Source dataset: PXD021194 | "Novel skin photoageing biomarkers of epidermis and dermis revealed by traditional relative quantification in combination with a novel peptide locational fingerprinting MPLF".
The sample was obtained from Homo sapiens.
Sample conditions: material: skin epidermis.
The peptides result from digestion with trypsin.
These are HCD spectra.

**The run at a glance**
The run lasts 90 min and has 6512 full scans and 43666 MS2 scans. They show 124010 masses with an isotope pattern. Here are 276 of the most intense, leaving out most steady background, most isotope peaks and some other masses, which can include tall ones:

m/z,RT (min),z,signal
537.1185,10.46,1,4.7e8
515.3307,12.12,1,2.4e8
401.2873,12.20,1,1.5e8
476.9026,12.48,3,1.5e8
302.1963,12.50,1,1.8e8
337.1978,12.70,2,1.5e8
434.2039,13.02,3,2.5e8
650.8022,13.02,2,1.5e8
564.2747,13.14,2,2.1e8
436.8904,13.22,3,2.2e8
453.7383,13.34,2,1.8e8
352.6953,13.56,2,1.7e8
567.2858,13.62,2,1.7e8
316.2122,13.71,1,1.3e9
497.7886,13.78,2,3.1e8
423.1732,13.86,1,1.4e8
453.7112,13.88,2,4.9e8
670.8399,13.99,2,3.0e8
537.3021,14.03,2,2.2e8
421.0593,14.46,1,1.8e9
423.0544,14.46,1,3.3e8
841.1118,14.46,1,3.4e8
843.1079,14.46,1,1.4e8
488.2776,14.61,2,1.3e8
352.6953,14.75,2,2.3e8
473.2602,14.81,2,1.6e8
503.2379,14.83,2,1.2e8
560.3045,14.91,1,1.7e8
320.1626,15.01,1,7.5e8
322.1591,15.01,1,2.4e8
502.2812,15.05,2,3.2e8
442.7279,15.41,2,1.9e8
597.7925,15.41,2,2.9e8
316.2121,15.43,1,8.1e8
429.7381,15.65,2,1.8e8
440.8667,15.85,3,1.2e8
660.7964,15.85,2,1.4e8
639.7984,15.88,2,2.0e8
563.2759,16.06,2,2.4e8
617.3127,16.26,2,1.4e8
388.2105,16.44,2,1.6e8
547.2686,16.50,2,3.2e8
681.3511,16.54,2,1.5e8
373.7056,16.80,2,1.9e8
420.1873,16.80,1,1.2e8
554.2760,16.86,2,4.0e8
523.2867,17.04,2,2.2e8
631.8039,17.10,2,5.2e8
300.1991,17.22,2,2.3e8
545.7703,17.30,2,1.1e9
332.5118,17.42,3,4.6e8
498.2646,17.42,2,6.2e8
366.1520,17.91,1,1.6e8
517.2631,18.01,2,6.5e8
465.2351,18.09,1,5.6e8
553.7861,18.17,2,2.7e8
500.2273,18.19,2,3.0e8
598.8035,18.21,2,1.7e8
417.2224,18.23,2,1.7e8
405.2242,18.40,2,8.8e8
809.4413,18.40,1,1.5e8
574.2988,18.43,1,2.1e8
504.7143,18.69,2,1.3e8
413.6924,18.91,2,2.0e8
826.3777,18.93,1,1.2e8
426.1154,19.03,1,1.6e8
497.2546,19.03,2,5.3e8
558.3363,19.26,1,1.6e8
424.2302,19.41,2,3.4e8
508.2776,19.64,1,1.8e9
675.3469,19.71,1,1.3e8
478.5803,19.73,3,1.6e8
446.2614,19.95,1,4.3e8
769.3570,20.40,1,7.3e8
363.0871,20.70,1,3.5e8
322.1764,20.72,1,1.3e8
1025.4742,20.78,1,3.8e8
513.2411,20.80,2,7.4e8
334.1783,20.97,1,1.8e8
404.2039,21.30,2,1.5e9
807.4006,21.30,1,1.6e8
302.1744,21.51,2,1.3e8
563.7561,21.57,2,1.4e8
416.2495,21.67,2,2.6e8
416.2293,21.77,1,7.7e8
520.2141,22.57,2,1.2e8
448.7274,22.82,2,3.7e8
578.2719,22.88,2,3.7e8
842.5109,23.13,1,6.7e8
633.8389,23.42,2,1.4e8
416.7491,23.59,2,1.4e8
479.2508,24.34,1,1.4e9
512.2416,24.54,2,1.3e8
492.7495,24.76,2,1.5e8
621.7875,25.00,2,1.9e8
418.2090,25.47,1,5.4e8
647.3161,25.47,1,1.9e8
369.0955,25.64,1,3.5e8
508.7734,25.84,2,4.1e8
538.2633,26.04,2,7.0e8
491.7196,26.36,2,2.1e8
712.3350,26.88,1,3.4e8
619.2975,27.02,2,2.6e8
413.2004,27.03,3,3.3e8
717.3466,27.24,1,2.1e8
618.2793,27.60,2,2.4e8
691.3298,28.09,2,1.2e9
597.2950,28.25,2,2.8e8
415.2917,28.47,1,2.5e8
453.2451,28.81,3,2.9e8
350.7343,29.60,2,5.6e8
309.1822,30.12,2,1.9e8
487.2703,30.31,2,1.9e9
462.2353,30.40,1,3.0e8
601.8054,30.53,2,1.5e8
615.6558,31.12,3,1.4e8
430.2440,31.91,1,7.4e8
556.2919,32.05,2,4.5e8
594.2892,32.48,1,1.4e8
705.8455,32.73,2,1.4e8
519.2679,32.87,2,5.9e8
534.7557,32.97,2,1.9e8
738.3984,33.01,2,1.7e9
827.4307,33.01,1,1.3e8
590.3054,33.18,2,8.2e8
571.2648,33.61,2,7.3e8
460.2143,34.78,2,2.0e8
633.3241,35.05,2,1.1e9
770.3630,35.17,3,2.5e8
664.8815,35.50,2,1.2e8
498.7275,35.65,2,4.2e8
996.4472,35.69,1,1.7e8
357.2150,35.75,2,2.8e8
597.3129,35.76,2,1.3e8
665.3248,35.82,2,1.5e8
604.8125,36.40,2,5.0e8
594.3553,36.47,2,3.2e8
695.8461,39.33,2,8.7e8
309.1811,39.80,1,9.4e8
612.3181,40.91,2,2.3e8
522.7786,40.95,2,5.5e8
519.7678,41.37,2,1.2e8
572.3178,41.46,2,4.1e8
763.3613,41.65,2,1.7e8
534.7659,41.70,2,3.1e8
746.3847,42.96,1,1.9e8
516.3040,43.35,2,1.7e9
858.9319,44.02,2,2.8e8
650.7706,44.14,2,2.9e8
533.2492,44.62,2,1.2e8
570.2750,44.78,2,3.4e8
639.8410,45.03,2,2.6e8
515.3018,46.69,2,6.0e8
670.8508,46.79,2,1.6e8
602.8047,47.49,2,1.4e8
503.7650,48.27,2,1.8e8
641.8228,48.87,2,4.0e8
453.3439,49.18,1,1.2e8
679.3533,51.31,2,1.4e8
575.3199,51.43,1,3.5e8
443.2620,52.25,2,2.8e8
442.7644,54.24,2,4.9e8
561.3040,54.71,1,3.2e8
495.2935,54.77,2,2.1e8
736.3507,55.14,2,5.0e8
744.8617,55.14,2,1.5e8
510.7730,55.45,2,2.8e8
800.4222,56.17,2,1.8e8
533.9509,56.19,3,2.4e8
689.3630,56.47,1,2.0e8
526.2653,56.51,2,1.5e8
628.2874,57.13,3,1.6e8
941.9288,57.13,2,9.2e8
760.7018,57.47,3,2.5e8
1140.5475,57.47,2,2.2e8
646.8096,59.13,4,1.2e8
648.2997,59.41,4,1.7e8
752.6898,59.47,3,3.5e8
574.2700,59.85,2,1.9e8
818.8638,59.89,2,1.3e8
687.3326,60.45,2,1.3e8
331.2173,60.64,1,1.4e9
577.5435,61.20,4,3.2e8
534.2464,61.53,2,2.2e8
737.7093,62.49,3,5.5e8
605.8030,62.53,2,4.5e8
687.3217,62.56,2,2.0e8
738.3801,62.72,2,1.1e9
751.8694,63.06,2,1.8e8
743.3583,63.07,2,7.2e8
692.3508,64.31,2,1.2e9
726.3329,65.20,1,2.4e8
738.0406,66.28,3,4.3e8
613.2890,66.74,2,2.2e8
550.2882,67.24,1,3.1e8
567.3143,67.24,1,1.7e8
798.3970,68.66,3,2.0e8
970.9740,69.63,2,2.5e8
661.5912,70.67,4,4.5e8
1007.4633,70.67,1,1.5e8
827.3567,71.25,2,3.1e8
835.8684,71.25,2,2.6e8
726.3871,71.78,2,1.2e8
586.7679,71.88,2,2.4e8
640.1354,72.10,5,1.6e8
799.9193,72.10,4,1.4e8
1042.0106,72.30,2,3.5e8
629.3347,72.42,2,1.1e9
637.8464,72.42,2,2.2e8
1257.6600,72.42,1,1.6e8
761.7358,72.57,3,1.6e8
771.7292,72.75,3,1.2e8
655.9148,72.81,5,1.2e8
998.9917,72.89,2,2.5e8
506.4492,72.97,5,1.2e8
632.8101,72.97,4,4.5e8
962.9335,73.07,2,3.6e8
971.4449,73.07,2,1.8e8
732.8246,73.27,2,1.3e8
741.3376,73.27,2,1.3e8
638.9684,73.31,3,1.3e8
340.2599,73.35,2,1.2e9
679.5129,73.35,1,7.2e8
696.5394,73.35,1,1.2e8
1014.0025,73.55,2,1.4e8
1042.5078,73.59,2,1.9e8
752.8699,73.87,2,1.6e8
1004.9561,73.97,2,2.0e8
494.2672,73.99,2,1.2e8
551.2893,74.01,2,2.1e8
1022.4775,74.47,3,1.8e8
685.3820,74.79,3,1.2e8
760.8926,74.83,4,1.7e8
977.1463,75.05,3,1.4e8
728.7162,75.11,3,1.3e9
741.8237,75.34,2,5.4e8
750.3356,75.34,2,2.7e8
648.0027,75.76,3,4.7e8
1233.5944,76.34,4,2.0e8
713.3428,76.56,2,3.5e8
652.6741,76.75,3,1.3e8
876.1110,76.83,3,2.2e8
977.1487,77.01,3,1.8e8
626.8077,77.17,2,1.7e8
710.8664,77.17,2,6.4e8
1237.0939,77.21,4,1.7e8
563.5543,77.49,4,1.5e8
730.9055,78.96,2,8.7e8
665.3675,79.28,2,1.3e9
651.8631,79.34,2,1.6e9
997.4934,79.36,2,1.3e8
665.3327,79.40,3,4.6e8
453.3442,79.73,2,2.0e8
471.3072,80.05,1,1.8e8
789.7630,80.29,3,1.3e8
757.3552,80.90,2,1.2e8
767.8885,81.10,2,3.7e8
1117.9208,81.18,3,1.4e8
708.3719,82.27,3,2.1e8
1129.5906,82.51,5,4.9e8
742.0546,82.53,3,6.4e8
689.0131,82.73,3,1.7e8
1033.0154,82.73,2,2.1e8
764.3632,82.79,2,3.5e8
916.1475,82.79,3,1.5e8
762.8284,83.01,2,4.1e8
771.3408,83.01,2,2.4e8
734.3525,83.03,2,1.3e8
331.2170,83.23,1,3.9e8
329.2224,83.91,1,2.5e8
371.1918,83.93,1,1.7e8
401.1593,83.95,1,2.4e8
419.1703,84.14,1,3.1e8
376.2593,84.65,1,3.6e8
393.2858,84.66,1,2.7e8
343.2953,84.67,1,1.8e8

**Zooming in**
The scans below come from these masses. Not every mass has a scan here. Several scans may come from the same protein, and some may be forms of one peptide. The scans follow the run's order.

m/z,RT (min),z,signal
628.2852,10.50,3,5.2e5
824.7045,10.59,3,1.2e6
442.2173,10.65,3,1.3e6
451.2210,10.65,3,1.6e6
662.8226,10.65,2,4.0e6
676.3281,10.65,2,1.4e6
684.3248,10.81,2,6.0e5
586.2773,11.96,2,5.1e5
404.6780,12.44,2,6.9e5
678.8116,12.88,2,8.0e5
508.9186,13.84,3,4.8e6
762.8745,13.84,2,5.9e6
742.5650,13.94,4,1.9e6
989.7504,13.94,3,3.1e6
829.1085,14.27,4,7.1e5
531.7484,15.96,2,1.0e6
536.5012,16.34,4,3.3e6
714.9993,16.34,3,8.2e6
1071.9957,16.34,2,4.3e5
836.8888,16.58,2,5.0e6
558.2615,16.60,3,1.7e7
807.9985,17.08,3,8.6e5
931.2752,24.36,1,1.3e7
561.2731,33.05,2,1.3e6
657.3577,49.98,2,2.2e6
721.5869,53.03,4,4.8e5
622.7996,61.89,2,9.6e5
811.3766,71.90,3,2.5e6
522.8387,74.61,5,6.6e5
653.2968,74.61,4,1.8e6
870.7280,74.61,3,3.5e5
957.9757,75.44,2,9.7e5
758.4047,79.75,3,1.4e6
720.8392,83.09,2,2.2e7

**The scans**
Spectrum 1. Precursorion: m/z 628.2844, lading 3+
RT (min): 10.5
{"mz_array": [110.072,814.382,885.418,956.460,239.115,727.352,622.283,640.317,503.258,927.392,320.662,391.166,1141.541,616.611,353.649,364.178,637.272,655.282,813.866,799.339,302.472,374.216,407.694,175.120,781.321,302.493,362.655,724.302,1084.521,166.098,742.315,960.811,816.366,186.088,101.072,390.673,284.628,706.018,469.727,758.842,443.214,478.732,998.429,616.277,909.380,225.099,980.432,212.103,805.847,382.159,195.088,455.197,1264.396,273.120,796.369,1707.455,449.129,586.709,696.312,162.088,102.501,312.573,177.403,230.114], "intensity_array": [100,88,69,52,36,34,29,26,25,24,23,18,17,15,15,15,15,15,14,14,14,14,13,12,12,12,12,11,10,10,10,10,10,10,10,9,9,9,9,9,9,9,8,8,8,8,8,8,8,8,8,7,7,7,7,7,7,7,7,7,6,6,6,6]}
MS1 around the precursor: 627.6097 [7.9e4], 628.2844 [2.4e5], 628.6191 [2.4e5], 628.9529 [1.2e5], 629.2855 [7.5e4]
Ions assigned: 175.120 = y1, 374.216 = y3, 503.258 = y4, 640.317 = y5, 320.662 = y5²⁺, 727.352 = y6, 364.178 = y6²⁺, 814.382 = y7, 407.694 = y7²⁺, 885.418 = y8, 443.214 = y8²⁺, 956.460 = y9, 478.732 = y9²⁺, 1084.521 = y10, 1141.541 = y11, 758.842 = y15²⁺, 239.115 = b2, 284.628 = b5²⁺, 655.282 = b6, 742.315 = b7, 799.339 = b8, 927.392 = b9, 998.429 = b10, 796.369 = y7-H2O, 469.727 = y9-H2O²⁺, 813.866 = y16-H2O²⁺, 637.272 = b6-H2O, 724.302 = b7-H2O, 362.655 = b7-H2O²⁺, 781.321 = b8-H2O, 391.166 = b8-H2O²⁺, 909.380 = b9-H2O, 455.197 = b9-H2O²⁺, 622.283 = prec-H2O³⁺, 186.088 = int(GQ), 212.103 = int(TQ-H2O), 225.099 = int(SH), 230.114 = int(TQ), 273.120 = int(SGQ), 101.072 = imm Q, 110.072 = imm H
Shortlist:
* HTQNSSSGQAASSHEQAR (high, 99%)

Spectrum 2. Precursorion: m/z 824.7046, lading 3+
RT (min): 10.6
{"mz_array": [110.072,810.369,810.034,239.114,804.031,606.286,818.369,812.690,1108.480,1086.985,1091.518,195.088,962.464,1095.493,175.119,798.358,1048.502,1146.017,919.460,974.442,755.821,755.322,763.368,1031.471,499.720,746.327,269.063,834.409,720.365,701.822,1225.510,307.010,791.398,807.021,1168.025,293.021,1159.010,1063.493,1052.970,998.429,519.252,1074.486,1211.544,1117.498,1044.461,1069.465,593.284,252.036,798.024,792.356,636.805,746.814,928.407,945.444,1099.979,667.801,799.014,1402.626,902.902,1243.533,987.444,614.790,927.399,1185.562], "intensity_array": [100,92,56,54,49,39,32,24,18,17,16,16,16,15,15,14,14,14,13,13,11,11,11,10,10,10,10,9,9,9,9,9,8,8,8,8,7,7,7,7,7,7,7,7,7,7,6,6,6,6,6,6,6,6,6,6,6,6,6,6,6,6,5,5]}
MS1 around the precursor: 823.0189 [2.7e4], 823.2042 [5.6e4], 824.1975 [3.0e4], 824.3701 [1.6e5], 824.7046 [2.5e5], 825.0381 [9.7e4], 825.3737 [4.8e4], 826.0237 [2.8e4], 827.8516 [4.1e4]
Ions assigned: 175.119 = y1, 519.252 = y5, 606.286 = y6, 962.464 = y9, 1091.518 = y10, 614.790 = y11²⁺, 1402.626 = y13, 701.822 = y13²⁺, 1052.970 = y21²⁺, 239.114 = b2, 927.399 = b9, 998.429 = b10, 499.720 = b10²⁺, 1069.465 = b11, 1243.533 = b13, 755.322 = b15²⁺, 945.444 = y9-NH3, 1074.486 = y10-NH3, 1211.544 = y11-NH3, 987.444 = y20-NH3²⁺, 1044.461 = y21-NH3²⁺, 1108.480 = y22-NH3²⁺, 1159.010 = y23-NH3²⁺, 1225.510 = b13-H2O, 746.814 = b15-NH3²⁺, 818.369 = prec-H2O³⁺, 110.072 = imm H, 755.821 = b15²⁺ M+1, 928.407 = b9 M+1
Shortlist:
* HTQNSSSGQAASSHEQ[Deamidated]ARSSAGER with an M+1 precursor (fairly high, 85%)

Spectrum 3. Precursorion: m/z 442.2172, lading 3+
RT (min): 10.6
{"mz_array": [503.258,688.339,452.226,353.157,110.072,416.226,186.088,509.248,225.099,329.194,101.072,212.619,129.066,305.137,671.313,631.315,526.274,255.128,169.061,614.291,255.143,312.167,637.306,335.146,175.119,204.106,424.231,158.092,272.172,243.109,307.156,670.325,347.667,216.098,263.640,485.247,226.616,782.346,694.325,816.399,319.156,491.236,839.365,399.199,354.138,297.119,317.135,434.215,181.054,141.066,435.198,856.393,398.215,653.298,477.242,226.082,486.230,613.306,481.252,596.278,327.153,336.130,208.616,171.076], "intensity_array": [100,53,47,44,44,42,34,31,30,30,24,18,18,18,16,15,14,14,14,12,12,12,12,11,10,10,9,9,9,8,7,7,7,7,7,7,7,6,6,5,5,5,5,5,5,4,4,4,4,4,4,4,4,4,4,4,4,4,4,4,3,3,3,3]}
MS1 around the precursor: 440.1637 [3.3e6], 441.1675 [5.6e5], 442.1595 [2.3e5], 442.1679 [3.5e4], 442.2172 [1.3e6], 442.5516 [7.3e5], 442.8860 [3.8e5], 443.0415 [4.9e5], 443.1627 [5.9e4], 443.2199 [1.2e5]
Ions assigned: 175.119 = y1, 272.172 = y2, 329.194 = y3, 416.226 = y4, 208.616 = y4²⁺, 503.258 = y5, 631.315 = y6, 688.339 = y7, 816.399 = y8, 225.099 = b2, 353.157 = b3, 452.226 = b4, 226.616 = b4²⁺, 509.248 = b5, 255.128 = b5²⁺, 637.306 = b6, 319.156 = b6²⁺, 694.325 = b7, 347.667 = b7²⁺, 158.092 = y1-NH3, 255.143 = y2-NH3, 312.167 = y3-NH3, 398.215 = y4-H2O, 399.199 = y4-NH3, 485.247 = y5-H2O, 486.230 = y5-NH3, 613.306 = y6-H2O, 614.291 = y6-NH3, 307.156 = y6-H2O²⁺, 670.325 = y7-H2O, 671.313 = y7-NH3, 856.393 = y9-NH3, 335.146 = b3-H2O, 336.130 = b3-NH3, 434.215 = b4-H2O, 435.198 = b4-NH3, 491.236 = b5-H2O, 424.231 = a4, 481.252 = a5, 186.088 = int(GQ), 216.098 = int(SQ), 243.109 = int(GQG), 101.072 = imm Q, 110.072 = imm H
Shortlist:
* HSQVGQGQSSGPR (high, 99%)

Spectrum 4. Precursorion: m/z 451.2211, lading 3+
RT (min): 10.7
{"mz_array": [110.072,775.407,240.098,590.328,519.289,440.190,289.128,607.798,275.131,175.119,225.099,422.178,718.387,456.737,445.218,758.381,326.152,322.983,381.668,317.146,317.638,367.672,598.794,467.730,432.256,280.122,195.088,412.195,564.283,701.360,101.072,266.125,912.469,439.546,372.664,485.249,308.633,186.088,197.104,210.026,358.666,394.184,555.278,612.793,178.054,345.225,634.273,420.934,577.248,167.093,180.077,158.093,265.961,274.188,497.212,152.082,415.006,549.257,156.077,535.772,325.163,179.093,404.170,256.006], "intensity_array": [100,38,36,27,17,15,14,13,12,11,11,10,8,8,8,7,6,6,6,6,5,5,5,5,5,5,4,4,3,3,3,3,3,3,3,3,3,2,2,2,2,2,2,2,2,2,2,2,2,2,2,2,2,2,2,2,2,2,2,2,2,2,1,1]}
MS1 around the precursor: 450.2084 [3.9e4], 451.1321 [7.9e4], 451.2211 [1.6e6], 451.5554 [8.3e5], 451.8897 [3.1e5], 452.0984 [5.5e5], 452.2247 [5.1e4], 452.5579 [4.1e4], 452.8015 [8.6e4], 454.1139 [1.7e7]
Ions assigned: 175.119 = y1, 274.188 = y2, 345.225 = y3, 432.256 = y4, 519.289 = y5, 590.328 = y6, 718.387 = y7, 775.407 = y8, 912.469 = y9, 456.737 = y9²⁺, 485.249 = y10²⁺, 535.772 = y11²⁺, 564.283 = y12²⁺, 607.798 = y13²⁺, 225.099 = b2, 440.190 = b5, 577.248 = b6, 289.128 = b6²⁺, 634.273 = b7, 317.638 = b7²⁺, 381.668 = b8²⁺, 158.093 = y1-NH3, 701.360 = y7-NH3, 758.381 = y8-NH3, 555.278 = y12-H2O²⁺, 598.794 = y13-H2O²⁺, 422.178 = b5-H2O, 280.122 = b6-H2O²⁺, 308.633 = b7-H2O²⁺, 372.664 = b8-H2O²⁺, 197.104 = a2, 412.195 = a5, 549.257 = a6, 445.218 = prec-H2O³⁺, 167.093 = int(GH-CO), 186.088 = int(GQ), 195.088 = int(GH), 317.146 = int(ASSA), 394.184 = int(HGQA), 101.072 = imm Q, 110.072 = imm H
Shortlist:
* HSGTGHGQASSAVR (high, 99%)

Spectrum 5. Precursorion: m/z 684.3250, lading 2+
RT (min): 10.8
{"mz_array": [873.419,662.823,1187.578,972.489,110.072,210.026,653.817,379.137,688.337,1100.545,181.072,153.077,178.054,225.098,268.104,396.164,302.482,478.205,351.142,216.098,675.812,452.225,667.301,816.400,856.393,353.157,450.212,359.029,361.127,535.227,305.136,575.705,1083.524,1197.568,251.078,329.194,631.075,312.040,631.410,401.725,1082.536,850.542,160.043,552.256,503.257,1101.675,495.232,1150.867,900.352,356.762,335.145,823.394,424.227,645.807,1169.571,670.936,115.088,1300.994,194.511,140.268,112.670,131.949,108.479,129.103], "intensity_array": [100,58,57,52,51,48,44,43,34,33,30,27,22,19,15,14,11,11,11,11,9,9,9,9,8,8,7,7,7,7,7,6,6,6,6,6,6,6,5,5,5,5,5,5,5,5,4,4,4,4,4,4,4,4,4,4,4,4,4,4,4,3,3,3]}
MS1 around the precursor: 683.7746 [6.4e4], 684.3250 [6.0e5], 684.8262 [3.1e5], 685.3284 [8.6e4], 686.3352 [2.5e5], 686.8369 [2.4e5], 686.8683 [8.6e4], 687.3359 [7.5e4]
Against scan 3, this peptide measures about 43.01 Da heavier. The peaks in common include scan 3's y3, y5, y7 and y8. Shifted by that mass: scan 3's b2 to 268.104, b3 to 396.164, b4 to 495.232, b5 to 552.256.
Ions assigned: 329.194 = y3, 503.257 = y5, 688.337 = y7, 816.400 = y8, 873.419 = y9, 972.489 = y10, 1100.545 = y11, 1187.578 = y12, 181.072 = b1, 268.104 = b2, 396.164 = b3, 495.232 = b4, 552.256 = b5, 856.393 = y9-NH3, 1082.536 = y11-H2O, 1083.524 = y11-NH3, 1169.571 = y12-H2O, 379.137 = b3-NH3, 478.205 = b4-NH3, 535.227 = b5-NH3, 153.077 = a1, 675.812 = prec-NH3²⁺, 216.098 = int(SQ), 110.072 = imm H
Shortlist:
* [Carbamyl]-HSQVGQGQSSGPR (medium, 80%)

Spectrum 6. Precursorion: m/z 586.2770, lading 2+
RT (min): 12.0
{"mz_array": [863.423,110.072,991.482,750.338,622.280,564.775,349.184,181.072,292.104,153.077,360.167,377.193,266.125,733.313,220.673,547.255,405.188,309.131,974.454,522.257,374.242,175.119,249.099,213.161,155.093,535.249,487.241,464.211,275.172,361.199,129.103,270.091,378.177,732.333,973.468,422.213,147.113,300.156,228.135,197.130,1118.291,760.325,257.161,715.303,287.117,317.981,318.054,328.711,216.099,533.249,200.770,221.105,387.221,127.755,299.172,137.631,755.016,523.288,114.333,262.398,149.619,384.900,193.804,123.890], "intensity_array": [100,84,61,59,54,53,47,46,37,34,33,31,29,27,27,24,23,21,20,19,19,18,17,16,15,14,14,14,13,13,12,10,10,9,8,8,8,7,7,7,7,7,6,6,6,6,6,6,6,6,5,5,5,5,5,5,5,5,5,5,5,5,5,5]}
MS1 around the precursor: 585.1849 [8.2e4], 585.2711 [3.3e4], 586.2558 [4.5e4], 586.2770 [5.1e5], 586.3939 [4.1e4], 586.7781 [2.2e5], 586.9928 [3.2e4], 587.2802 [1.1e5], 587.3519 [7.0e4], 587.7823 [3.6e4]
Ions assigned: 175.119 = y1, 349.184 = y3, 464.211 = y4, 535.249 = y5, 622.280 = y6, 750.338 = y7, 863.423 = y8, 991.482 = y9, 181.072 = b1, 309.131 = b2, 422.213 = b3, 732.333 = y7-H2O, 733.313 = y7-NH3, 973.468 = y9-H2O, 974.454 = y9-NH3, 487.241 = y9-H2O²⁺, 292.104 = b2-NH3, 405.188 = b3-NH3, 533.249 = b4-NH3, 153.077 = a1, 216.099 = int(QS), 110.072 = imm H
Shortlist:
* [Carbamyl]-HQLQSADSSR (fairly high, 90%)

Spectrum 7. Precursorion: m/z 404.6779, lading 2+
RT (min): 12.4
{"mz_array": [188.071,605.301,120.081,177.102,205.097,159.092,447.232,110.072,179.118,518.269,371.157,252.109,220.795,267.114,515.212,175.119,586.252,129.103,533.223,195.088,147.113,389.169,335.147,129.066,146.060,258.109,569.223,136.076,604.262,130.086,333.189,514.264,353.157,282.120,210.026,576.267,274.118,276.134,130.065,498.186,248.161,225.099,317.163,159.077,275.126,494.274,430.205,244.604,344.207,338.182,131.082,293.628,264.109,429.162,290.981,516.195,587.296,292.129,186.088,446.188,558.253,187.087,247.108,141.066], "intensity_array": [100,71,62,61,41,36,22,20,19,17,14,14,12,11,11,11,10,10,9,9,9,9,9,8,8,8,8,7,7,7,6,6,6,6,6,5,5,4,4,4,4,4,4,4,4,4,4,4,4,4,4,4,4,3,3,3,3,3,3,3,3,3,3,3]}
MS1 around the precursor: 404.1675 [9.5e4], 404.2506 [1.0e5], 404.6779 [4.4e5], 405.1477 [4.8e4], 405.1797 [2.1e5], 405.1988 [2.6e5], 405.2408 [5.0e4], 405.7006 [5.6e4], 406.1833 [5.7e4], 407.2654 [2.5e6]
Ions assigned: 205.097 = y1, 276.134 = y2, 252.109 = b2, 389.169 = b3, 446.188 = b4, 533.223 = b5, 267.114 = b5²⁺, 604.262 = b6, 187.087 = y1-H2O, 371.157 = b3-H2O, 429.162 = b4-NH3, 515.212 = b5-H2O, 516.195 = b5-NH3, 258.109 = b5-H2O²⁺, 586.252 = b6-H2O, 293.628 = b6-H2O²⁺, 576.267 = a6, 264.109 = int(HGS-H2O), 282.120 = int(HGS), 353.157 = int(HGSA), 110.072 = imm H, 159.092 = imm W
Shortlist:
* NHHGSAW (high, 98%)

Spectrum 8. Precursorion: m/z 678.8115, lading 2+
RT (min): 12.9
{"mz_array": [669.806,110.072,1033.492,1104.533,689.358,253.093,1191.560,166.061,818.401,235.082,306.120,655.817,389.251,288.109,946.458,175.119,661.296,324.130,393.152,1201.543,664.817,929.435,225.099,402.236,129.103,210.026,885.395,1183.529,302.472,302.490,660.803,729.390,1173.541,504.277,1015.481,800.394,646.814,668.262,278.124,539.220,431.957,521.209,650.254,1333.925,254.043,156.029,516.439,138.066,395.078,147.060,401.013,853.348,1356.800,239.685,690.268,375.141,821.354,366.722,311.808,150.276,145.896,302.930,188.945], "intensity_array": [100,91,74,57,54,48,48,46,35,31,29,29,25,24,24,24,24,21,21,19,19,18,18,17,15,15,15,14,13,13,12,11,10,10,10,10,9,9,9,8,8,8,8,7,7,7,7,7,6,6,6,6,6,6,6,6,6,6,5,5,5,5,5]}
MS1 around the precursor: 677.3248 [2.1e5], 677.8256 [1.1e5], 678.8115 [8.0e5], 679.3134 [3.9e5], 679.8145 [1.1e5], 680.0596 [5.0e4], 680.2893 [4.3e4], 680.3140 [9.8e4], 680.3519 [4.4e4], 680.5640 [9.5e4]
Ions assigned: 175.119 = y1, 389.251 = y3, 504.277 = y4, 689.358 = y6, 818.401 = y7, 946.458 = y8, 1033.492 = y9, 1104.533 = y10, 1191.560 = y11, 166.061 = b1, 253.093 = b2, 324.130 = b3, 539.220 = b5, 668.262 = b6, 853.348 = b8, 800.394 = y7-H2O, 929.435 = y8-NH3, 1015.481 = y9-H2O, 1173.541 = y11-H2O, 235.082 = b2-H2O, 306.120 = b3-H2O, 393.152 = b4-H2O, 521.209 = b5-H2O, 650.254 = b6-H2O, 138.066 = a1, 225.099 = a2, 669.806 = prec-H2O²⁺, 110.072 = imm H
Shortlist:
* [Formyl]-HSASQEGQDTIR (fairly high, 90%)

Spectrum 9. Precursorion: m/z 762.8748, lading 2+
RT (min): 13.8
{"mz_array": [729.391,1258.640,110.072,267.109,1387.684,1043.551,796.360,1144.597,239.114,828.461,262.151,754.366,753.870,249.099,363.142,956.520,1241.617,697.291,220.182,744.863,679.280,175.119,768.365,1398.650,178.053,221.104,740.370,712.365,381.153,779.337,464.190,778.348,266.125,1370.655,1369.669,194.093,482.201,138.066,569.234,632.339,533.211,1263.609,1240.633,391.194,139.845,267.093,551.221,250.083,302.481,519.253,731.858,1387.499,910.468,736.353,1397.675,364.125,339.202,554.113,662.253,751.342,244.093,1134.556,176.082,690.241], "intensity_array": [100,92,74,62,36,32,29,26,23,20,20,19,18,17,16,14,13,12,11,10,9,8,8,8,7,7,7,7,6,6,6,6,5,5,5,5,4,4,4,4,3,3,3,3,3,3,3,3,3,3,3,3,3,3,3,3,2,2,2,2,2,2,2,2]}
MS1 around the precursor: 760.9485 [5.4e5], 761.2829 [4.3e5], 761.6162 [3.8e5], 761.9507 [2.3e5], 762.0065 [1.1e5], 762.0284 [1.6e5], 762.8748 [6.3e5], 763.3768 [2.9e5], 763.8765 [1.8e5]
Ions assigned: 175.119 = y1, 262.151 = y2, 391.194 = y3, 519.253 = y4, 632.339 = y5, 729.391 = y6, 828.461 = y7, 956.520 = y8, 1043.551 = y9, 1144.597 = y10, 1258.640 = y11, 1387.684 = y12, 267.109 = b2, 381.153 = b3, 482.201 = b4, 569.234 = b5, 697.291 = b6, 796.360 = b7, 1134.556 = b10, 1263.609 = b11, 712.365 = y6-NH3, 1240.633 = y11-H2O, 1241.617 = y11-NH3, 1369.669 = y12-H2O, 1370.655 = y12-NH3, 249.099 = b2-H2O, 363.142 = b3-H2O, 364.125 = b3-NH3, 464.190 = b4-H2O, 551.221 = b5-H2O, 679.280 = b6-H2O, 778.348 = b7-H2O, 779.337 = b7-NH3, 239.114 = a2, 768.365 = a7, 753.870 = prec-H2O²⁺, 754.366 = prec-NH3²⁺, 244.093 = int(EN), 339.202 = int(PLQ), 110.072 = imm H
Shortlist:
* HENTSQVPLQESR (high, 99%)

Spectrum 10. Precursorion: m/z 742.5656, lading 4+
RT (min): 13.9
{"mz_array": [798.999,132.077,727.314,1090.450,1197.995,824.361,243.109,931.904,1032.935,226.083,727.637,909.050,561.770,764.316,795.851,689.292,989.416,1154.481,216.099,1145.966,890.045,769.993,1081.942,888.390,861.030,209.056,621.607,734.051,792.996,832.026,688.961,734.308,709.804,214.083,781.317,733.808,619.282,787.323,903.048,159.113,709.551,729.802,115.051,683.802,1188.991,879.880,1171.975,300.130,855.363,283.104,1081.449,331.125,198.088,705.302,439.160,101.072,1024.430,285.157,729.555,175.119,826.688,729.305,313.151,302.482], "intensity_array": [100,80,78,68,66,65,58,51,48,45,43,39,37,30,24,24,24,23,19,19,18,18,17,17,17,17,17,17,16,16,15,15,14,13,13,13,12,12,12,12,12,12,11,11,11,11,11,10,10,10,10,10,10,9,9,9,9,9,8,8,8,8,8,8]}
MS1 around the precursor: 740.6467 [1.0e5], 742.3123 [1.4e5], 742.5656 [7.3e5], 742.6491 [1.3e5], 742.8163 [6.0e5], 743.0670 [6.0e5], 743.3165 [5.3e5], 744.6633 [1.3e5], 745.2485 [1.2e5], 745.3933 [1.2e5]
Ions assigned: 175.119 = y1, 561.770 = y10²⁺, 619.282 = y11²⁺, 683.802 = y12²⁺, 727.314 = y13²⁺, 795.851 = y14²⁺, 824.361 = y15²⁺, 888.390 = y16²⁺, 931.904 = y17²⁺, 621.607 = y17³⁺, 989.416 = y18²⁺, 1032.935 = y19²⁺, 688.961 = y19³⁺, 1090.450 = y20²⁺, 1154.481 = y21²⁺, 769.993 = y21³⁺, 1197.995 = y22²⁺, 798.999 = y22³⁺, 832.026 = y23³⁺, 861.030 = y24³⁺, 890.045 = y25³⁺, 909.050 = y26³⁺, 243.109 = b2, 300.130 = b3, 879.880 = y16-NH3²⁺, 1024.430 = y19-NH3²⁺, 1081.449 = y20-H2O²⁺, 1081.942 = y20-NH3²⁺, 1145.966 = y21-NH3²⁺, 1188.991 = y22-H2O²⁺, 226.083 = b2-NH3, 283.104 = b3-NH3, 198.088 = int(SQ-H2O), 216.099 = int(SQ), 331.125 = int(SQD), 101.072 = imm Q, 689.292 = y19³⁺ M+1
Shortlist:
* NQGSSVSQDSDSQGHSEDSERWSGSASR (high, 99%)

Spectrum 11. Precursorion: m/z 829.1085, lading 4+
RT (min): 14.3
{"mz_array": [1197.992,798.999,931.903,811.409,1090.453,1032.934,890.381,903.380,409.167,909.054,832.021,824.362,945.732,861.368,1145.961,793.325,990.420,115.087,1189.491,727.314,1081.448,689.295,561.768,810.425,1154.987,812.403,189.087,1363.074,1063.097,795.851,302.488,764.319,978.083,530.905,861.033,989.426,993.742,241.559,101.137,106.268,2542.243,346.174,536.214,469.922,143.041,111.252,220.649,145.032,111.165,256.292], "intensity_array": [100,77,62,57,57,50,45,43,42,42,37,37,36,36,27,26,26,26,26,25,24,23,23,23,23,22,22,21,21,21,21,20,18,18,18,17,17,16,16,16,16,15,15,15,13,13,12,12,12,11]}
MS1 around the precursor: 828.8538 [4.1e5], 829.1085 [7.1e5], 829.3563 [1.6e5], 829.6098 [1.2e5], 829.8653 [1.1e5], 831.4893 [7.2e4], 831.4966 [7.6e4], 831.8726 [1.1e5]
Ions assigned: 561.768 = y10²⁺, 727.314 = y13²⁺, 795.851 = y14²⁺, 530.905 = y14³⁺, 824.362 = y15²⁺, 931.903 = y17²⁺, 989.426 = y18²⁺, 1032.934 = y19²⁺, 1090.453 = y20²⁺, 1197.992 = y22²⁺, 798.999 = y22³⁺, 832.021 = y23³⁺, 861.033 = y24³⁺, 1363.074 = y26²⁺, 909.054 = y26³⁺, 189.087 = b2, 1081.448 = y20-H2O²⁺, 1145.961 = y21-NH3²⁺, 1189.491 = y22-NH3²⁺, 861.368 = y24³⁺ M+1
Shortlist:
* TSRN[Deamidated]QGSSVSQDSDSQGHSEDSERWSGSASR with an M+1 precursor (low, 50%)
* TSRNQGSSVSQDSDSQGHSEDSERWSGSASR with an M+2 precursor (very low, 20%)
* TSRNQ[Deamidated]GSSVSQDSDSQGHSEDSERWSGSASR with an M+1 precursor (very low, 15%)

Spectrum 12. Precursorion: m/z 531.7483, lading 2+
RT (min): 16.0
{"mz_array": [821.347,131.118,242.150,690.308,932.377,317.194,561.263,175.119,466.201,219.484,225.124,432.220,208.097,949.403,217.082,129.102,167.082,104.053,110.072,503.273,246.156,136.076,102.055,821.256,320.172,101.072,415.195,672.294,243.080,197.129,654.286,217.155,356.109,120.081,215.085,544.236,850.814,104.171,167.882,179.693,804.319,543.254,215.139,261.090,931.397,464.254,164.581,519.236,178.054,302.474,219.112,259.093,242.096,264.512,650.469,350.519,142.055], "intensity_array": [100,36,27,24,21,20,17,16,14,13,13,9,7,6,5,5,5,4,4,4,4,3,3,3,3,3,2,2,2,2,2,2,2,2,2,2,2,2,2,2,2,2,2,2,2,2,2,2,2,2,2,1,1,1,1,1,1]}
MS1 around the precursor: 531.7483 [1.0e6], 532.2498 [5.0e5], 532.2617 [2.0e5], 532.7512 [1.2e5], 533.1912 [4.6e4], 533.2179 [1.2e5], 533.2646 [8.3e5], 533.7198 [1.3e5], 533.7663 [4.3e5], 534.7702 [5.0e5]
Ions assigned: 175.119 = y1, 246.156 = y2, 317.194 = y3, 432.220 = y4, 561.263 = y5, 690.308 = y6, 821.347 = y7, 949.403 = y8, 242.150 = b2, 415.195 = y4-NH3, 543.254 = y5-H2O, 544.236 = y5-NH3, 672.294 = y6-H2O, 804.319 = y7-NH3, 931.397 = y8-H2O, 932.377 = y8-NH3, 466.201 = y8-H2O²⁺, 225.124 = b2-NH3, 243.080 = int(ME-H2O), 259.093 = int(EE), 261.090 = int(ME), 101.072 = imm Q, 102.055 = imm E, 104.053 = imm M
Shortlist:
* LQMEEDAAR (high, 99%)

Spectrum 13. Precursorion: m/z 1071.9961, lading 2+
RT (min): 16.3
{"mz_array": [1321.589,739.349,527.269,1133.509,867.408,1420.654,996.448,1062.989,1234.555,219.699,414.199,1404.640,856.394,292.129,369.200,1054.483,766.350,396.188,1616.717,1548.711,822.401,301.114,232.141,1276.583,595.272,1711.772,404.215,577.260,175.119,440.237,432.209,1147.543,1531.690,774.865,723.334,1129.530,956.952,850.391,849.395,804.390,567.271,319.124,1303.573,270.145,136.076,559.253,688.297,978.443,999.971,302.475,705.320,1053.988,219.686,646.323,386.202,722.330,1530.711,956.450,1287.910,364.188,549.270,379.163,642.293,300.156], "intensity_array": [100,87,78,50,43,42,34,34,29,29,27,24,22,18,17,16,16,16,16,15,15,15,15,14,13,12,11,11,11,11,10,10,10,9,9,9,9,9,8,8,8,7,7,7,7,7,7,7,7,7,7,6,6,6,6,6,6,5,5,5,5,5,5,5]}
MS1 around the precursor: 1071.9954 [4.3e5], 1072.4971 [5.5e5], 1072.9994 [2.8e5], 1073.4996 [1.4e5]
Ions assigned: 175.119 = y1, 232.141 = y2, 369.200 = y3, 440.237 = y4, 527.269 = y5, 642.293 = y6, 739.349 = y7, 867.408 = y8, 996.448 = y9, 1133.509 = y10, 1234.555 = y11, 1321.589 = y12, 1420.654 = y13, 1548.711 = y14, 774.865 = y14²⁺, 1711.772 = y15, 856.394 = y15²⁺, 956.450 = y17²⁺, 999.971 = y18²⁺, 319.124 = b4, 432.209 = b5, 595.272 = b6, 723.334 = b7, 822.401 = b8, 1147.543 = b11, 1276.583 = b12, 1404.640 = b13, 1616.717 = b15, 849.395 = y8-H2O, 978.443 = y9-H2O, 1303.573 = y12-H2O, 1530.711 = y14-H2O, 1531.690 = y14-NH3, 766.350 = y14-NH3²⁺, 301.114 = b4-H2O, 414.199 = b5-H2O, 577.260 = b6-H2O, 705.320 = b7-H2O, 804.390 = b8-H2O, 1129.530 = b11-H2O, 404.215 = a5, 1062.989 = prec-H2O²⁺, 292.129 = int(YQ), 364.188 = int(SLY), 136.076 = imm Y, 850.391 = y8-H2O M+1, 956.952 = y17²⁺ M+1
Shortlist:
* SGSSLYQVSTHEQPDSAHGR (high, 99%)

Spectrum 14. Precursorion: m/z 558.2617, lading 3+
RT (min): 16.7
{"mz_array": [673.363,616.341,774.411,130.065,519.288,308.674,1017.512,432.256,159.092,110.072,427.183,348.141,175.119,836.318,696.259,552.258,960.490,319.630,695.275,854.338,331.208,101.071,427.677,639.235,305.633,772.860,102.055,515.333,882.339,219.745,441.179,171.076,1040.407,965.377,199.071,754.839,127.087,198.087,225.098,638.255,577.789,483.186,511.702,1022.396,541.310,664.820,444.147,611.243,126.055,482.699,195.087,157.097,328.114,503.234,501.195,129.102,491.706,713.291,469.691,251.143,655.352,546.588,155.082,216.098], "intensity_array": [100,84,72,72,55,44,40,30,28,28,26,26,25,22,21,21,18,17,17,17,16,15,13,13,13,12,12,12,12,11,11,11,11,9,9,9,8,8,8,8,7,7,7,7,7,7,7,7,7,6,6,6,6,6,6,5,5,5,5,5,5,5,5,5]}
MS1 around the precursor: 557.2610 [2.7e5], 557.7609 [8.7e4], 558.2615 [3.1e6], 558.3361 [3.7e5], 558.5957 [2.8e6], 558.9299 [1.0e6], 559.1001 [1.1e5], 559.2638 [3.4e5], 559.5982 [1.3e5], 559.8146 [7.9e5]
Ions assigned: 175.119 = y1, 331.208 = y3, 432.256 = y4, 519.288 = y5, 616.341 = y6, 308.674 = y6²⁺, 673.363 = y7, 774.411 = y8, 960.490 = y9, 1017.512 = y10, 577.789 = y11²⁺, 664.820 = y13²⁺, 772.860 = y15²⁺, 216.098 = b2, 713.291 = b7, 251.143 = y5-H2O²⁺, 655.352 = y7-H2O, 198.087 = b2-H2O, 199.071 = b2-NH3, 328.114 = b3-NH3, 501.195 = b5-H2O, 638.255 = b6-H2O, 639.235 = b6-NH3, 319.630 = b6-H2O²⁺, 695.275 = b7-H2O, 696.259 = b7-NH3, 348.141 = b7-H2O²⁺, 882.339 = b8-NH3, 441.179 = b8-H2O²⁺, 491.706 = b9-H2O²⁺, 1040.407 = b10-NH3, 101.071 = a1, 552.258 = prec-H2O³⁺, 127.087 = int(GP-CO), 129.102 = int(GV-CO), 155.082 = int(GP), 157.097 = int(GV), 195.087 = int(HG), 225.098 = int(SH), 102.055 = imm E, 110.072 = imm H, 159.092 = imm W
Shortlist:
* QSESSHGWTGPSTGVR (high, 99%)

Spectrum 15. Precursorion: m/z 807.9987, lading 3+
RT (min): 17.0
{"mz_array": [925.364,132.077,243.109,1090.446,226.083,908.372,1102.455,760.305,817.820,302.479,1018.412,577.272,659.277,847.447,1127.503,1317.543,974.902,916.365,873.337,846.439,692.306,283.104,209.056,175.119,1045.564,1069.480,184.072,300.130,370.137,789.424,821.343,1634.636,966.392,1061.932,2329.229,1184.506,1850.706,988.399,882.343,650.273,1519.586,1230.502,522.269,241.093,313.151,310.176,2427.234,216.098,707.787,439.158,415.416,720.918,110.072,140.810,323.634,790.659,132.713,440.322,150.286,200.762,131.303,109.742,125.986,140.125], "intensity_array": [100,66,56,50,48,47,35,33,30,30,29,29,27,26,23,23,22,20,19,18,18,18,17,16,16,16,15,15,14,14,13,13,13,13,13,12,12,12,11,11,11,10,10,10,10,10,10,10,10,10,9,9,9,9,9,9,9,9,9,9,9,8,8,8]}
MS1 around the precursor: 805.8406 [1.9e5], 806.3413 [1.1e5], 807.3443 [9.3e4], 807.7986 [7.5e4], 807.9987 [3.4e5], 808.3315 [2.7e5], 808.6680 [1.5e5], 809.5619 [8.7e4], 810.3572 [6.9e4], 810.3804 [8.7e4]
Relative to scan 10, the neutral mass is about 545.26 Da lighter. Recurring here: that scan's b2 and b3. Moved by the same mass, divided by the ion's charge: that scan's y17²⁺ to 659.277 (y11²⁺ here), y19²⁺ to 760.305 (y13²⁺ here), y20²⁺ to 817.820 (y14²⁺ here), y22²⁺ to 925.364 (y16²⁺ here).
Ions assigned: 577.272 = y4, 692.306 = y5, 821.343 = y6, 908.372 = y7, 1102.455 = y9, 1230.502 = y10, 1317.543 = y11, 659.277 = y11²⁺, 1519.586 = y13, 760.305 = y13²⁺, 1634.636 = y14, 817.820 = y14²⁺, 925.364 = y16²⁺, 974.902 = y17²⁺, 1018.412 = y18²⁺, 1061.932 = y19²⁺, 1090.446 = y20²⁺, 243.109 = b2, 300.130 = b3, 650.273 = y11-H2O²⁺, 707.787 = y12-H2O²⁺, 873.337 = y15-NH3²⁺, 916.365 = y16-H2O²⁺, 966.392 = y17-NH3²⁺, 226.083 = b2-NH3, 283.104 = b3-NH3, 370.137 = b4-NH3, 216.098 = int(SQ), 110.072 = imm H
Shortlist:
* NQGSSVSQDSDSQGHSEDSERW (high, 99%)

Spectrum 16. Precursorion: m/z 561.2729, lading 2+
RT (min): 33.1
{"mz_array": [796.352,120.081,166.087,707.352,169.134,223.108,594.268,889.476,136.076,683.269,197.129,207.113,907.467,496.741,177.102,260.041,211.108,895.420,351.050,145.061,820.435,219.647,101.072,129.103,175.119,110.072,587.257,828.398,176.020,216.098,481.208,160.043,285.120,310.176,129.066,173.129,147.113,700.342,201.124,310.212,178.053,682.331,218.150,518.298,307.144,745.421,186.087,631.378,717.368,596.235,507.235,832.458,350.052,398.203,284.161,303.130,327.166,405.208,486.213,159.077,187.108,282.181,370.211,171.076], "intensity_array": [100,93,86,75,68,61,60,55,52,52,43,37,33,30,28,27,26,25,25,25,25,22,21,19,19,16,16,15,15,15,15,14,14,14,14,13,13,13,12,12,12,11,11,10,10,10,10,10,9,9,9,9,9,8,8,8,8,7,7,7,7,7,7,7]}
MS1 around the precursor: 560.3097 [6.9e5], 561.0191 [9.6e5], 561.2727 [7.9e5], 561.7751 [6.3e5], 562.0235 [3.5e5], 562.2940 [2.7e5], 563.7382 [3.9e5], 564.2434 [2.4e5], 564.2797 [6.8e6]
Ions assigned: 166.087 = y1, 223.108 = y2, 186.087 = b2, 486.213 = b4, 587.257 = b5, 700.342 = b6, 828.398 = b7, 682.331 = b6-H2O, 370.211 = int(LQAG), 101.072 = imm Q, 110.072 = imm H, 120.081 = imm F, 136.076 = imm Y
Shortlist:
* GQYHTLQAGF (high, 99%)

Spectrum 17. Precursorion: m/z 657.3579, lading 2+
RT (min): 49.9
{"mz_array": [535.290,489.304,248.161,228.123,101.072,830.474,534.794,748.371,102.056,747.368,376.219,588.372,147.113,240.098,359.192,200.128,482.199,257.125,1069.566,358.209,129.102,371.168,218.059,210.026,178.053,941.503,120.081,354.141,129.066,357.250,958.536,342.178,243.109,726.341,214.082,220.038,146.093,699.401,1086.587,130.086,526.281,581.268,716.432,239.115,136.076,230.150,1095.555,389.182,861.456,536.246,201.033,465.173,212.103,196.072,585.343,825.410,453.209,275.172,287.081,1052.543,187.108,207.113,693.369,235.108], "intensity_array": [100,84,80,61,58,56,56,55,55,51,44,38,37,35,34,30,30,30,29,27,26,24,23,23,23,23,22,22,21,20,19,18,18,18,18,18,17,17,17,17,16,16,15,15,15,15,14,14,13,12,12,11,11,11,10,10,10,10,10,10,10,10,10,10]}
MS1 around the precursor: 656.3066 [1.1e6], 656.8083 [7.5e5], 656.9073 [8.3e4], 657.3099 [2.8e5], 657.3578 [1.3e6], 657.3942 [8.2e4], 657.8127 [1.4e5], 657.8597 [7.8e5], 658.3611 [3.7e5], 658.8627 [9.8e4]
Ions assigned: no assignments
Shortlist: no reliable match

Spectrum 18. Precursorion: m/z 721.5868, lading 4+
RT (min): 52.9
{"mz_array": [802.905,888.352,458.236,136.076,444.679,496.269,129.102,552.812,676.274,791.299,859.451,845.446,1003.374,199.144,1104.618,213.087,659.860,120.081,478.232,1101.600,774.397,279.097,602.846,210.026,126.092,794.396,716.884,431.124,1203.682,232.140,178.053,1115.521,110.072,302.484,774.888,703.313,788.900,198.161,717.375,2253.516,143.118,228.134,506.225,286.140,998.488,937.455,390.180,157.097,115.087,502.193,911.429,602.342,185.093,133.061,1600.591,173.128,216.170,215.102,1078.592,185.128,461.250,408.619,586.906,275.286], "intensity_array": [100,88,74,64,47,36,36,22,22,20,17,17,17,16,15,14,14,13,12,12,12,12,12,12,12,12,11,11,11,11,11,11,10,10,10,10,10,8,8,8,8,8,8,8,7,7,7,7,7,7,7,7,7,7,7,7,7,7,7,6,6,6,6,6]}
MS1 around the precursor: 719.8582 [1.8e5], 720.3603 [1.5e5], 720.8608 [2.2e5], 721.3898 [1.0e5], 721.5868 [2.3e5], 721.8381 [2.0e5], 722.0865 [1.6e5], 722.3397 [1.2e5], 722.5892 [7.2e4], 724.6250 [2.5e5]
Ions assigned: 232.140 = y2, 458.236 = y4, 676.274 = y6, 791.299 = y7, 888.352 = y8, 444.679 = y8²⁺, 1003.374 = y9, 502.193 = y9²⁺, 496.269 = b9²⁺, 1104.618 = b10, 552.812 = b10²⁺, 1203.682 = b11, 602.342 = b11²⁺, 659.860 = b12²⁺, 716.884 = b13²⁺, 774.397 = b14²⁺, 802.905 = b15²⁺, 859.451 = b16²⁺, 998.488 = b18²⁺, 794.396 = b15-NH3²⁺, 157.097 = int(PS-CO), 185.093 = int(PS), 185.128 = int(AL), 213.087 = int(DP), 215.102 = int(VD), 279.097 = int(YD), 286.140 = int(DGL), 431.124 = int(DPDC), 110.072 = imm H, 136.076 = imm Y
Shortlist:
* TLVRPSEHALVDNDGLYDPDCDPEGR (high, 99%)

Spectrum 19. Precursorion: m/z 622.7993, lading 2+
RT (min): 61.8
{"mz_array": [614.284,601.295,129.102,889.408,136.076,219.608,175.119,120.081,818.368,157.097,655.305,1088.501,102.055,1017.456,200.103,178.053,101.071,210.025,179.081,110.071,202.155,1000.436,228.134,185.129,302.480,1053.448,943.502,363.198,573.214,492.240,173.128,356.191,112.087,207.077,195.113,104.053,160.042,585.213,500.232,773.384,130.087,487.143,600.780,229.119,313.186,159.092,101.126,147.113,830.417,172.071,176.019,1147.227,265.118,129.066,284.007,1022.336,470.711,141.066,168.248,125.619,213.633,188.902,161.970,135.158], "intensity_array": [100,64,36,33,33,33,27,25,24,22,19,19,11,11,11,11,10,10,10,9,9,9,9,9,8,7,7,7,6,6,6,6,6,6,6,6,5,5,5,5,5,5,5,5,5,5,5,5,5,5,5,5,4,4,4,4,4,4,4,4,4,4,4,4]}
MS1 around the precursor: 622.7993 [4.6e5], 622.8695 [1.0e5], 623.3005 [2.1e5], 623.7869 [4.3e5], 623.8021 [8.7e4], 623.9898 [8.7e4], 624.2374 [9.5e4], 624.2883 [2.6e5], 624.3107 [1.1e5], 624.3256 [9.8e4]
Ions assigned: 175.119 = y1, 363.198 = y3, 492.240 = y4, 655.305 = y5, 818.368 = y6, 889.408 = y7, 1017.456 = y8, 1088.501 = y9, 157.097 = b1, 228.134 = b2, 356.191 = b3, 1000.436 = y8-NH3, 500.232 = y8-H2O²⁺, 1053.448 = b9-NH3, 129.102 = a1, 614.284 = prec-NH3²⁺, 200.103 = int(AQ), 101.071 = imm Q, 102.055 = imm E, 112.087 = imm R-NH3, 136.076 = imm Y
Shortlist:
* [Carbamyl]-LAQAYYESTR (fairly high, 85%)

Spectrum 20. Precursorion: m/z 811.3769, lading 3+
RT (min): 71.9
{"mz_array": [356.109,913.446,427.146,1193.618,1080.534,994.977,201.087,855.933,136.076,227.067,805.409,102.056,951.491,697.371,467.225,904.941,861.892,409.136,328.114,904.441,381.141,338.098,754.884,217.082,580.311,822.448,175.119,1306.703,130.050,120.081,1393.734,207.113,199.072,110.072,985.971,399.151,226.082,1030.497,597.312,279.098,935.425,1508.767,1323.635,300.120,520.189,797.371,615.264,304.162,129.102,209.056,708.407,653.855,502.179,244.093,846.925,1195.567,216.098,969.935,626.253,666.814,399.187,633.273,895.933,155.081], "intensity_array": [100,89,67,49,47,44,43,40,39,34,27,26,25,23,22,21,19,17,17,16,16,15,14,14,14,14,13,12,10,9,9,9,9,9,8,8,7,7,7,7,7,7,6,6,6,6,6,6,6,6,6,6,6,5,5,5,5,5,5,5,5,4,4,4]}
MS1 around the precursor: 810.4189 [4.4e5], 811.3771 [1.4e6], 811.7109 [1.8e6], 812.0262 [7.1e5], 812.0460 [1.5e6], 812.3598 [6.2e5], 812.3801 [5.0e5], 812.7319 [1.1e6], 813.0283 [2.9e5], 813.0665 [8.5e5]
Ions assigned: 175.119 = y1, 304.162 = y2, 467.225 = y3, 580.311 = y4, 708.407 = y5, 822.448 = y6, 951.491 = y7, 1080.534 = y8, 1193.618 = y9, 597.312 = y9²⁺, 1306.703 = y10, 653.855 = y10²⁺, 1393.734 = y11, 697.371 = y11²⁺, 1508.767 = y12, 754.884 = y12²⁺, 805.409 = y13²⁺, 855.933 = y14²⁺, 913.446 = y15²⁺, 994.977 = y16²⁺, 1030.497 = y17²⁺, 244.093 = b2, 846.925 = y14-H2O²⁺, 904.441 = y15-H2O²⁺, 904.941 = y15-NH3²⁺, 985.971 = y16-H2O²⁺, 226.082 = b2-H2O, 227.067 = b2-NH3, 356.109 = b3-NH3, 427.146 = b4-NH3, 216.098 = a2, 199.072 = int(DT-H2O), 201.087 = int(EA), 217.082 = int(DT), 279.098 = int(YD), 102.056 = imm E, 136.076 = imm Y
Shortlist:
* QDEAYDTTDSLLEENKIYER (high, 99%)

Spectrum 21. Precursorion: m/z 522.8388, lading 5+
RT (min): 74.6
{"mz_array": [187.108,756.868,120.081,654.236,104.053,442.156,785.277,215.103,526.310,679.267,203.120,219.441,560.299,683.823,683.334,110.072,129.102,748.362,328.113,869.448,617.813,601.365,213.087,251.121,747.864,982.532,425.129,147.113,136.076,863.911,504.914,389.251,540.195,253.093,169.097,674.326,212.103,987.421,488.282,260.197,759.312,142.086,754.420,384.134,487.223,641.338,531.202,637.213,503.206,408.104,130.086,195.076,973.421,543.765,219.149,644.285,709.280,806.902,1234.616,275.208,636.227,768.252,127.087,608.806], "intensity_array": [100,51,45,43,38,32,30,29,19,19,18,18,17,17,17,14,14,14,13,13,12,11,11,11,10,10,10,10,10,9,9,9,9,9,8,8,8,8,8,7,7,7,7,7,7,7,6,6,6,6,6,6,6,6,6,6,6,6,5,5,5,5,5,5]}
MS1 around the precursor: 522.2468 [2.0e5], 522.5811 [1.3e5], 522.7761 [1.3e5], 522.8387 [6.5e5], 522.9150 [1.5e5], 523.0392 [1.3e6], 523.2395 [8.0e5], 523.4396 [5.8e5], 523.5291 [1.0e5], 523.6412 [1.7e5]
Ions assigned: 147.113 = y1, 275.208 = y2, 389.251 = y3, 526.310 = y4, 641.338 = y5, 754.420 = y6, 869.448 = y7, 982.532 = y8, 560.299 = y9²⁺, 1234.616 = y10, 617.813 = y10²⁺, 683.334 = y11²⁺, 756.868 = y12²⁺, 504.914 = y12³⁺, 863.911 = y14²⁺, 212.103 = b2, 442.156 = b4, 654.236 = b6, 785.277 = b7, 129.102 = y1-H2O, 130.086 = y1-NH3, 608.806 = y10-H2O²⁺, 674.326 = y11-H2O²⁺, 747.864 = y12-H2O²⁺, 195.076 = b2-NH3, 425.129 = b4-NH3, 636.227 = b6-H2O, 637.213 = b6-NH3, 768.252 = b7-NH3, 187.108 = int(VD-CO), 213.087 = int(PD), 215.103 = int(VD), 253.093 = int(DH), 328.113 = int(PDD), 384.134 = int(MDH), 531.202 = int(FMDH), 540.195 = int(PDDPD), 104.053 = imm M, 110.072 = imm H, 120.081 = imm F, 748.362 = y12-H2O²⁺ M+1
Shortlist:
* NPDDPDMVDVFMDHLDIDHNKK (high, 99%)

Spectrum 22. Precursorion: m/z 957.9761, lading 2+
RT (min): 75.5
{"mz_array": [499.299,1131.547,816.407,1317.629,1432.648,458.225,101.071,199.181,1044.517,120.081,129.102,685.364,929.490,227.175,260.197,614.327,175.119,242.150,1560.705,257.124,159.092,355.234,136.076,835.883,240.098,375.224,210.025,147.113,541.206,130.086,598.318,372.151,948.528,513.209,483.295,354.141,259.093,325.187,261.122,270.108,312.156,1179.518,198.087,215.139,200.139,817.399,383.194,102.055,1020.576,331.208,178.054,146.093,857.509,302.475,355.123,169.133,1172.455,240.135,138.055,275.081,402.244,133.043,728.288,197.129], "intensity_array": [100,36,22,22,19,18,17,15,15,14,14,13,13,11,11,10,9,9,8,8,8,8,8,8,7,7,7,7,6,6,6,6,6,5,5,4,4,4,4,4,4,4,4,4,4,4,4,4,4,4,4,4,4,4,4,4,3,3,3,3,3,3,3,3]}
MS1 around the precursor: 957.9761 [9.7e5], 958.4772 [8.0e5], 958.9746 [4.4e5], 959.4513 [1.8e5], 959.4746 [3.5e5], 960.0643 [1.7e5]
Ions assigned: 175.119 = y1, 331.208 = y3, 402.244 = y4, 499.299 = y5, 614.327 = y6, 685.364 = y7, 816.407 = y8, 929.490 = y9, 1044.517 = y10, 1131.547 = y11, 1317.629 = y12, 1432.648 = y13, 1560.705 = y14, 227.175 = b2, 355.234 = b3, 483.295 = b4, 598.318 = b5, 835.883 = y15-H2O²⁺, 199.181 = a2, 242.150 = int(LQ), 257.124 = int(QQ), 325.187 = int(PAGV), 372.151 = int(QQD), 101.071 = imm Q, 159.092 = imm W
Shortlist:
* ILQQDWSDLMADPAGVR (high, 99%)

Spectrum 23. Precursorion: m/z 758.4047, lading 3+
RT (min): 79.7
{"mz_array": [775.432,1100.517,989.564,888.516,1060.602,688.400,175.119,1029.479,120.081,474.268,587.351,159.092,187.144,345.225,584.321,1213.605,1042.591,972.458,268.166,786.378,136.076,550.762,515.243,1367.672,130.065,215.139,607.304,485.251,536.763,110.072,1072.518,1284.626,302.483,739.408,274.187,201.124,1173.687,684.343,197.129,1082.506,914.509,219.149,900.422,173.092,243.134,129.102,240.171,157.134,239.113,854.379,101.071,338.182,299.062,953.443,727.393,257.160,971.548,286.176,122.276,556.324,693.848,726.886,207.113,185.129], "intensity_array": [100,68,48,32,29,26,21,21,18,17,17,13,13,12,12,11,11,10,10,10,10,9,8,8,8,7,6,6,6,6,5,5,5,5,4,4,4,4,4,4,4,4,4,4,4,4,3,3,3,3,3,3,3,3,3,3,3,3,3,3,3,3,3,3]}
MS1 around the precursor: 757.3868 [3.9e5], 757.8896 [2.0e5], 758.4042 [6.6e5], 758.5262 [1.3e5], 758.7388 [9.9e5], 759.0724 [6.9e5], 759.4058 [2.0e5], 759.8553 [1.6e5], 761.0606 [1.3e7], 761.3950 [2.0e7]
Ions assigned: 175.119 = y1, 274.187 = y2, 345.225 = y3, 474.268 = y4, 587.351 = y5, 688.400 = y6, 775.432 = y7, 888.516 = y8, 989.564 = y9, 1060.602 = y10, 1173.687 = y11, 485.251 = b4, 584.321 = b5, 786.378 = b7, 972.458 = b8, 1029.479 = b9, 515.243 = b9²⁺, 1100.517 = b10, 550.762 = b10²⁺, 1213.605 = b11, 607.304 = b11²⁺, 257.160 = y2-NH3, 971.548 = y9-H2O, 1042.591 = y10-H2O, 1082.506 = b10-H2O, 1367.672 = b13-H2O, 684.343 = b13-H2O²⁺, 219.149 = a2, 556.324 = a5, 1072.518 = a10, 157.134 = int(AL-CO), 173.092 = int(AT), 185.129 = int(AL), 187.144 = int(TI-CO), 197.129 = int(TI-H2O), 201.124 = int(VT), 215.139 = int(TI), 239.113 = int(TH), 243.134 = int(LE), 268.166 = int(LAT-H2O), 286.176 = int(LAT), 338.182 = int(VTH), 110.072 = imm H, 120.081 = imm F, 159.092 = imm W
Shortlist:
* FVTHVSDWGALATISTLEAVR (high, 99%)

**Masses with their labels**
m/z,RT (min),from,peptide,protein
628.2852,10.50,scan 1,HTQNSSSGQAASSHEQAR,FLG
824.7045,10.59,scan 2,HTQNSSSGQAASSHEQ[Deamidated]ARSSAGER with an M+1 precursor,FLG
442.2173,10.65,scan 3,HSQVGQGQSSGPR,FLG
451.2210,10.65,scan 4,HSGTGHGQASSAVR,FLG
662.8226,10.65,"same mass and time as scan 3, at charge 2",HSQVGQGQSSGPR,FLG
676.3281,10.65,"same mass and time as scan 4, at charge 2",HSGTGHGQASSAVR,FLG
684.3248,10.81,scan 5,[Carbamyl]-HSQVGQGQSSGPR (uncertain),"FLG, if the peptide is right"
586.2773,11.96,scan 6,[Carbamyl]-HQLQSADSSR,FLG
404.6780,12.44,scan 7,NHHGSAW,FLG
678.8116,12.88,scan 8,[Formyl]-HSASQEGQDTIR,FLG
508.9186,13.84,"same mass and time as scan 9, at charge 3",HENTSQVPLQESR,FLG
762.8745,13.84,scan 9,HENTSQVPLQESR,FLG
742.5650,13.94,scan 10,NQGSSVSQDSDSQGHSEDSERWSGSASR,FLG
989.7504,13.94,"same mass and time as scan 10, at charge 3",NQGSSVSQDSDSQGHSEDSERWSGSASR,FLG
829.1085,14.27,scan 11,TSRN[Deamidated]QGSSVSQDSDSQGHSEDSERWSGSASR with an M+1 precursor (uncertain),FLG
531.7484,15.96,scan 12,LQMEEDAAR,EVPL
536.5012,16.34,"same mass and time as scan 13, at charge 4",SGSSLYQVSTHEQPDSAHGR,FLG
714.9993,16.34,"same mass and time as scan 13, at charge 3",SGSSLYQVSTHEQPDSAHGR,FLG
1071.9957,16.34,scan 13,SGSSLYQVSTHEQPDSAHGR,FLG
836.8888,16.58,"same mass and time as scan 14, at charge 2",QSESSHGWTGPSTGVR,FLG
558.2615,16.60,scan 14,QSESSHGWTGPSTGVR,FLG
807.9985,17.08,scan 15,NQGSSVSQDSDSQGHSEDSERW,FLG
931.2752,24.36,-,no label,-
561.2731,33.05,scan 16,GQYHTLQAGF,PKP3
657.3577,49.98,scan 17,no label,-
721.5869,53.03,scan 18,TLVRPSEHALVDNDGLYDPDCDPEGR,TACSTD2
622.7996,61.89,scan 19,[Carbamyl]-LAQAYYESTR,FLG
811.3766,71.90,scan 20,QDEAYDTTDSLLEENKIYER,FLG
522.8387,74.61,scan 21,NPDDPDMVDVFMDHLDIDHNKK,FLG
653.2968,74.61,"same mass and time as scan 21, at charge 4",NPDDPDMVDVFMDHLDIDHNKK,FLG
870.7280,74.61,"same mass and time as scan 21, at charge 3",NPDDPDMVDVFMDHLDIDHNKK,FLG
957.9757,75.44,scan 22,ILQQDWSDLMADPAGVR,EVPL (or a close relative)
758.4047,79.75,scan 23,FVTHVSDWGALATISTLEAVR,CREG1
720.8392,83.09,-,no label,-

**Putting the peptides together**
- Scans 1, 2, 3, 4, 6, 7, 8, 9, 10, 11, 13, 14, 15, 19, 20 and 21: 16 peptides of Filaggrin (FLG, P20930). These scans cover residues 47-68, 81-90, 240-259, 276-288, 320-326, 465-484, 506-517, 600-643, 684-707, 712-735 and 802-817 of its 4061 residues. Scan 5 may belong here too.
- Scans 12 and 22: 2 peptides of Envoplakin (EVPL, Q92817). These scans cover residues 249-265 and 1097-1105 of its 2033 residues. 1 of the peptides could also come from a close relative.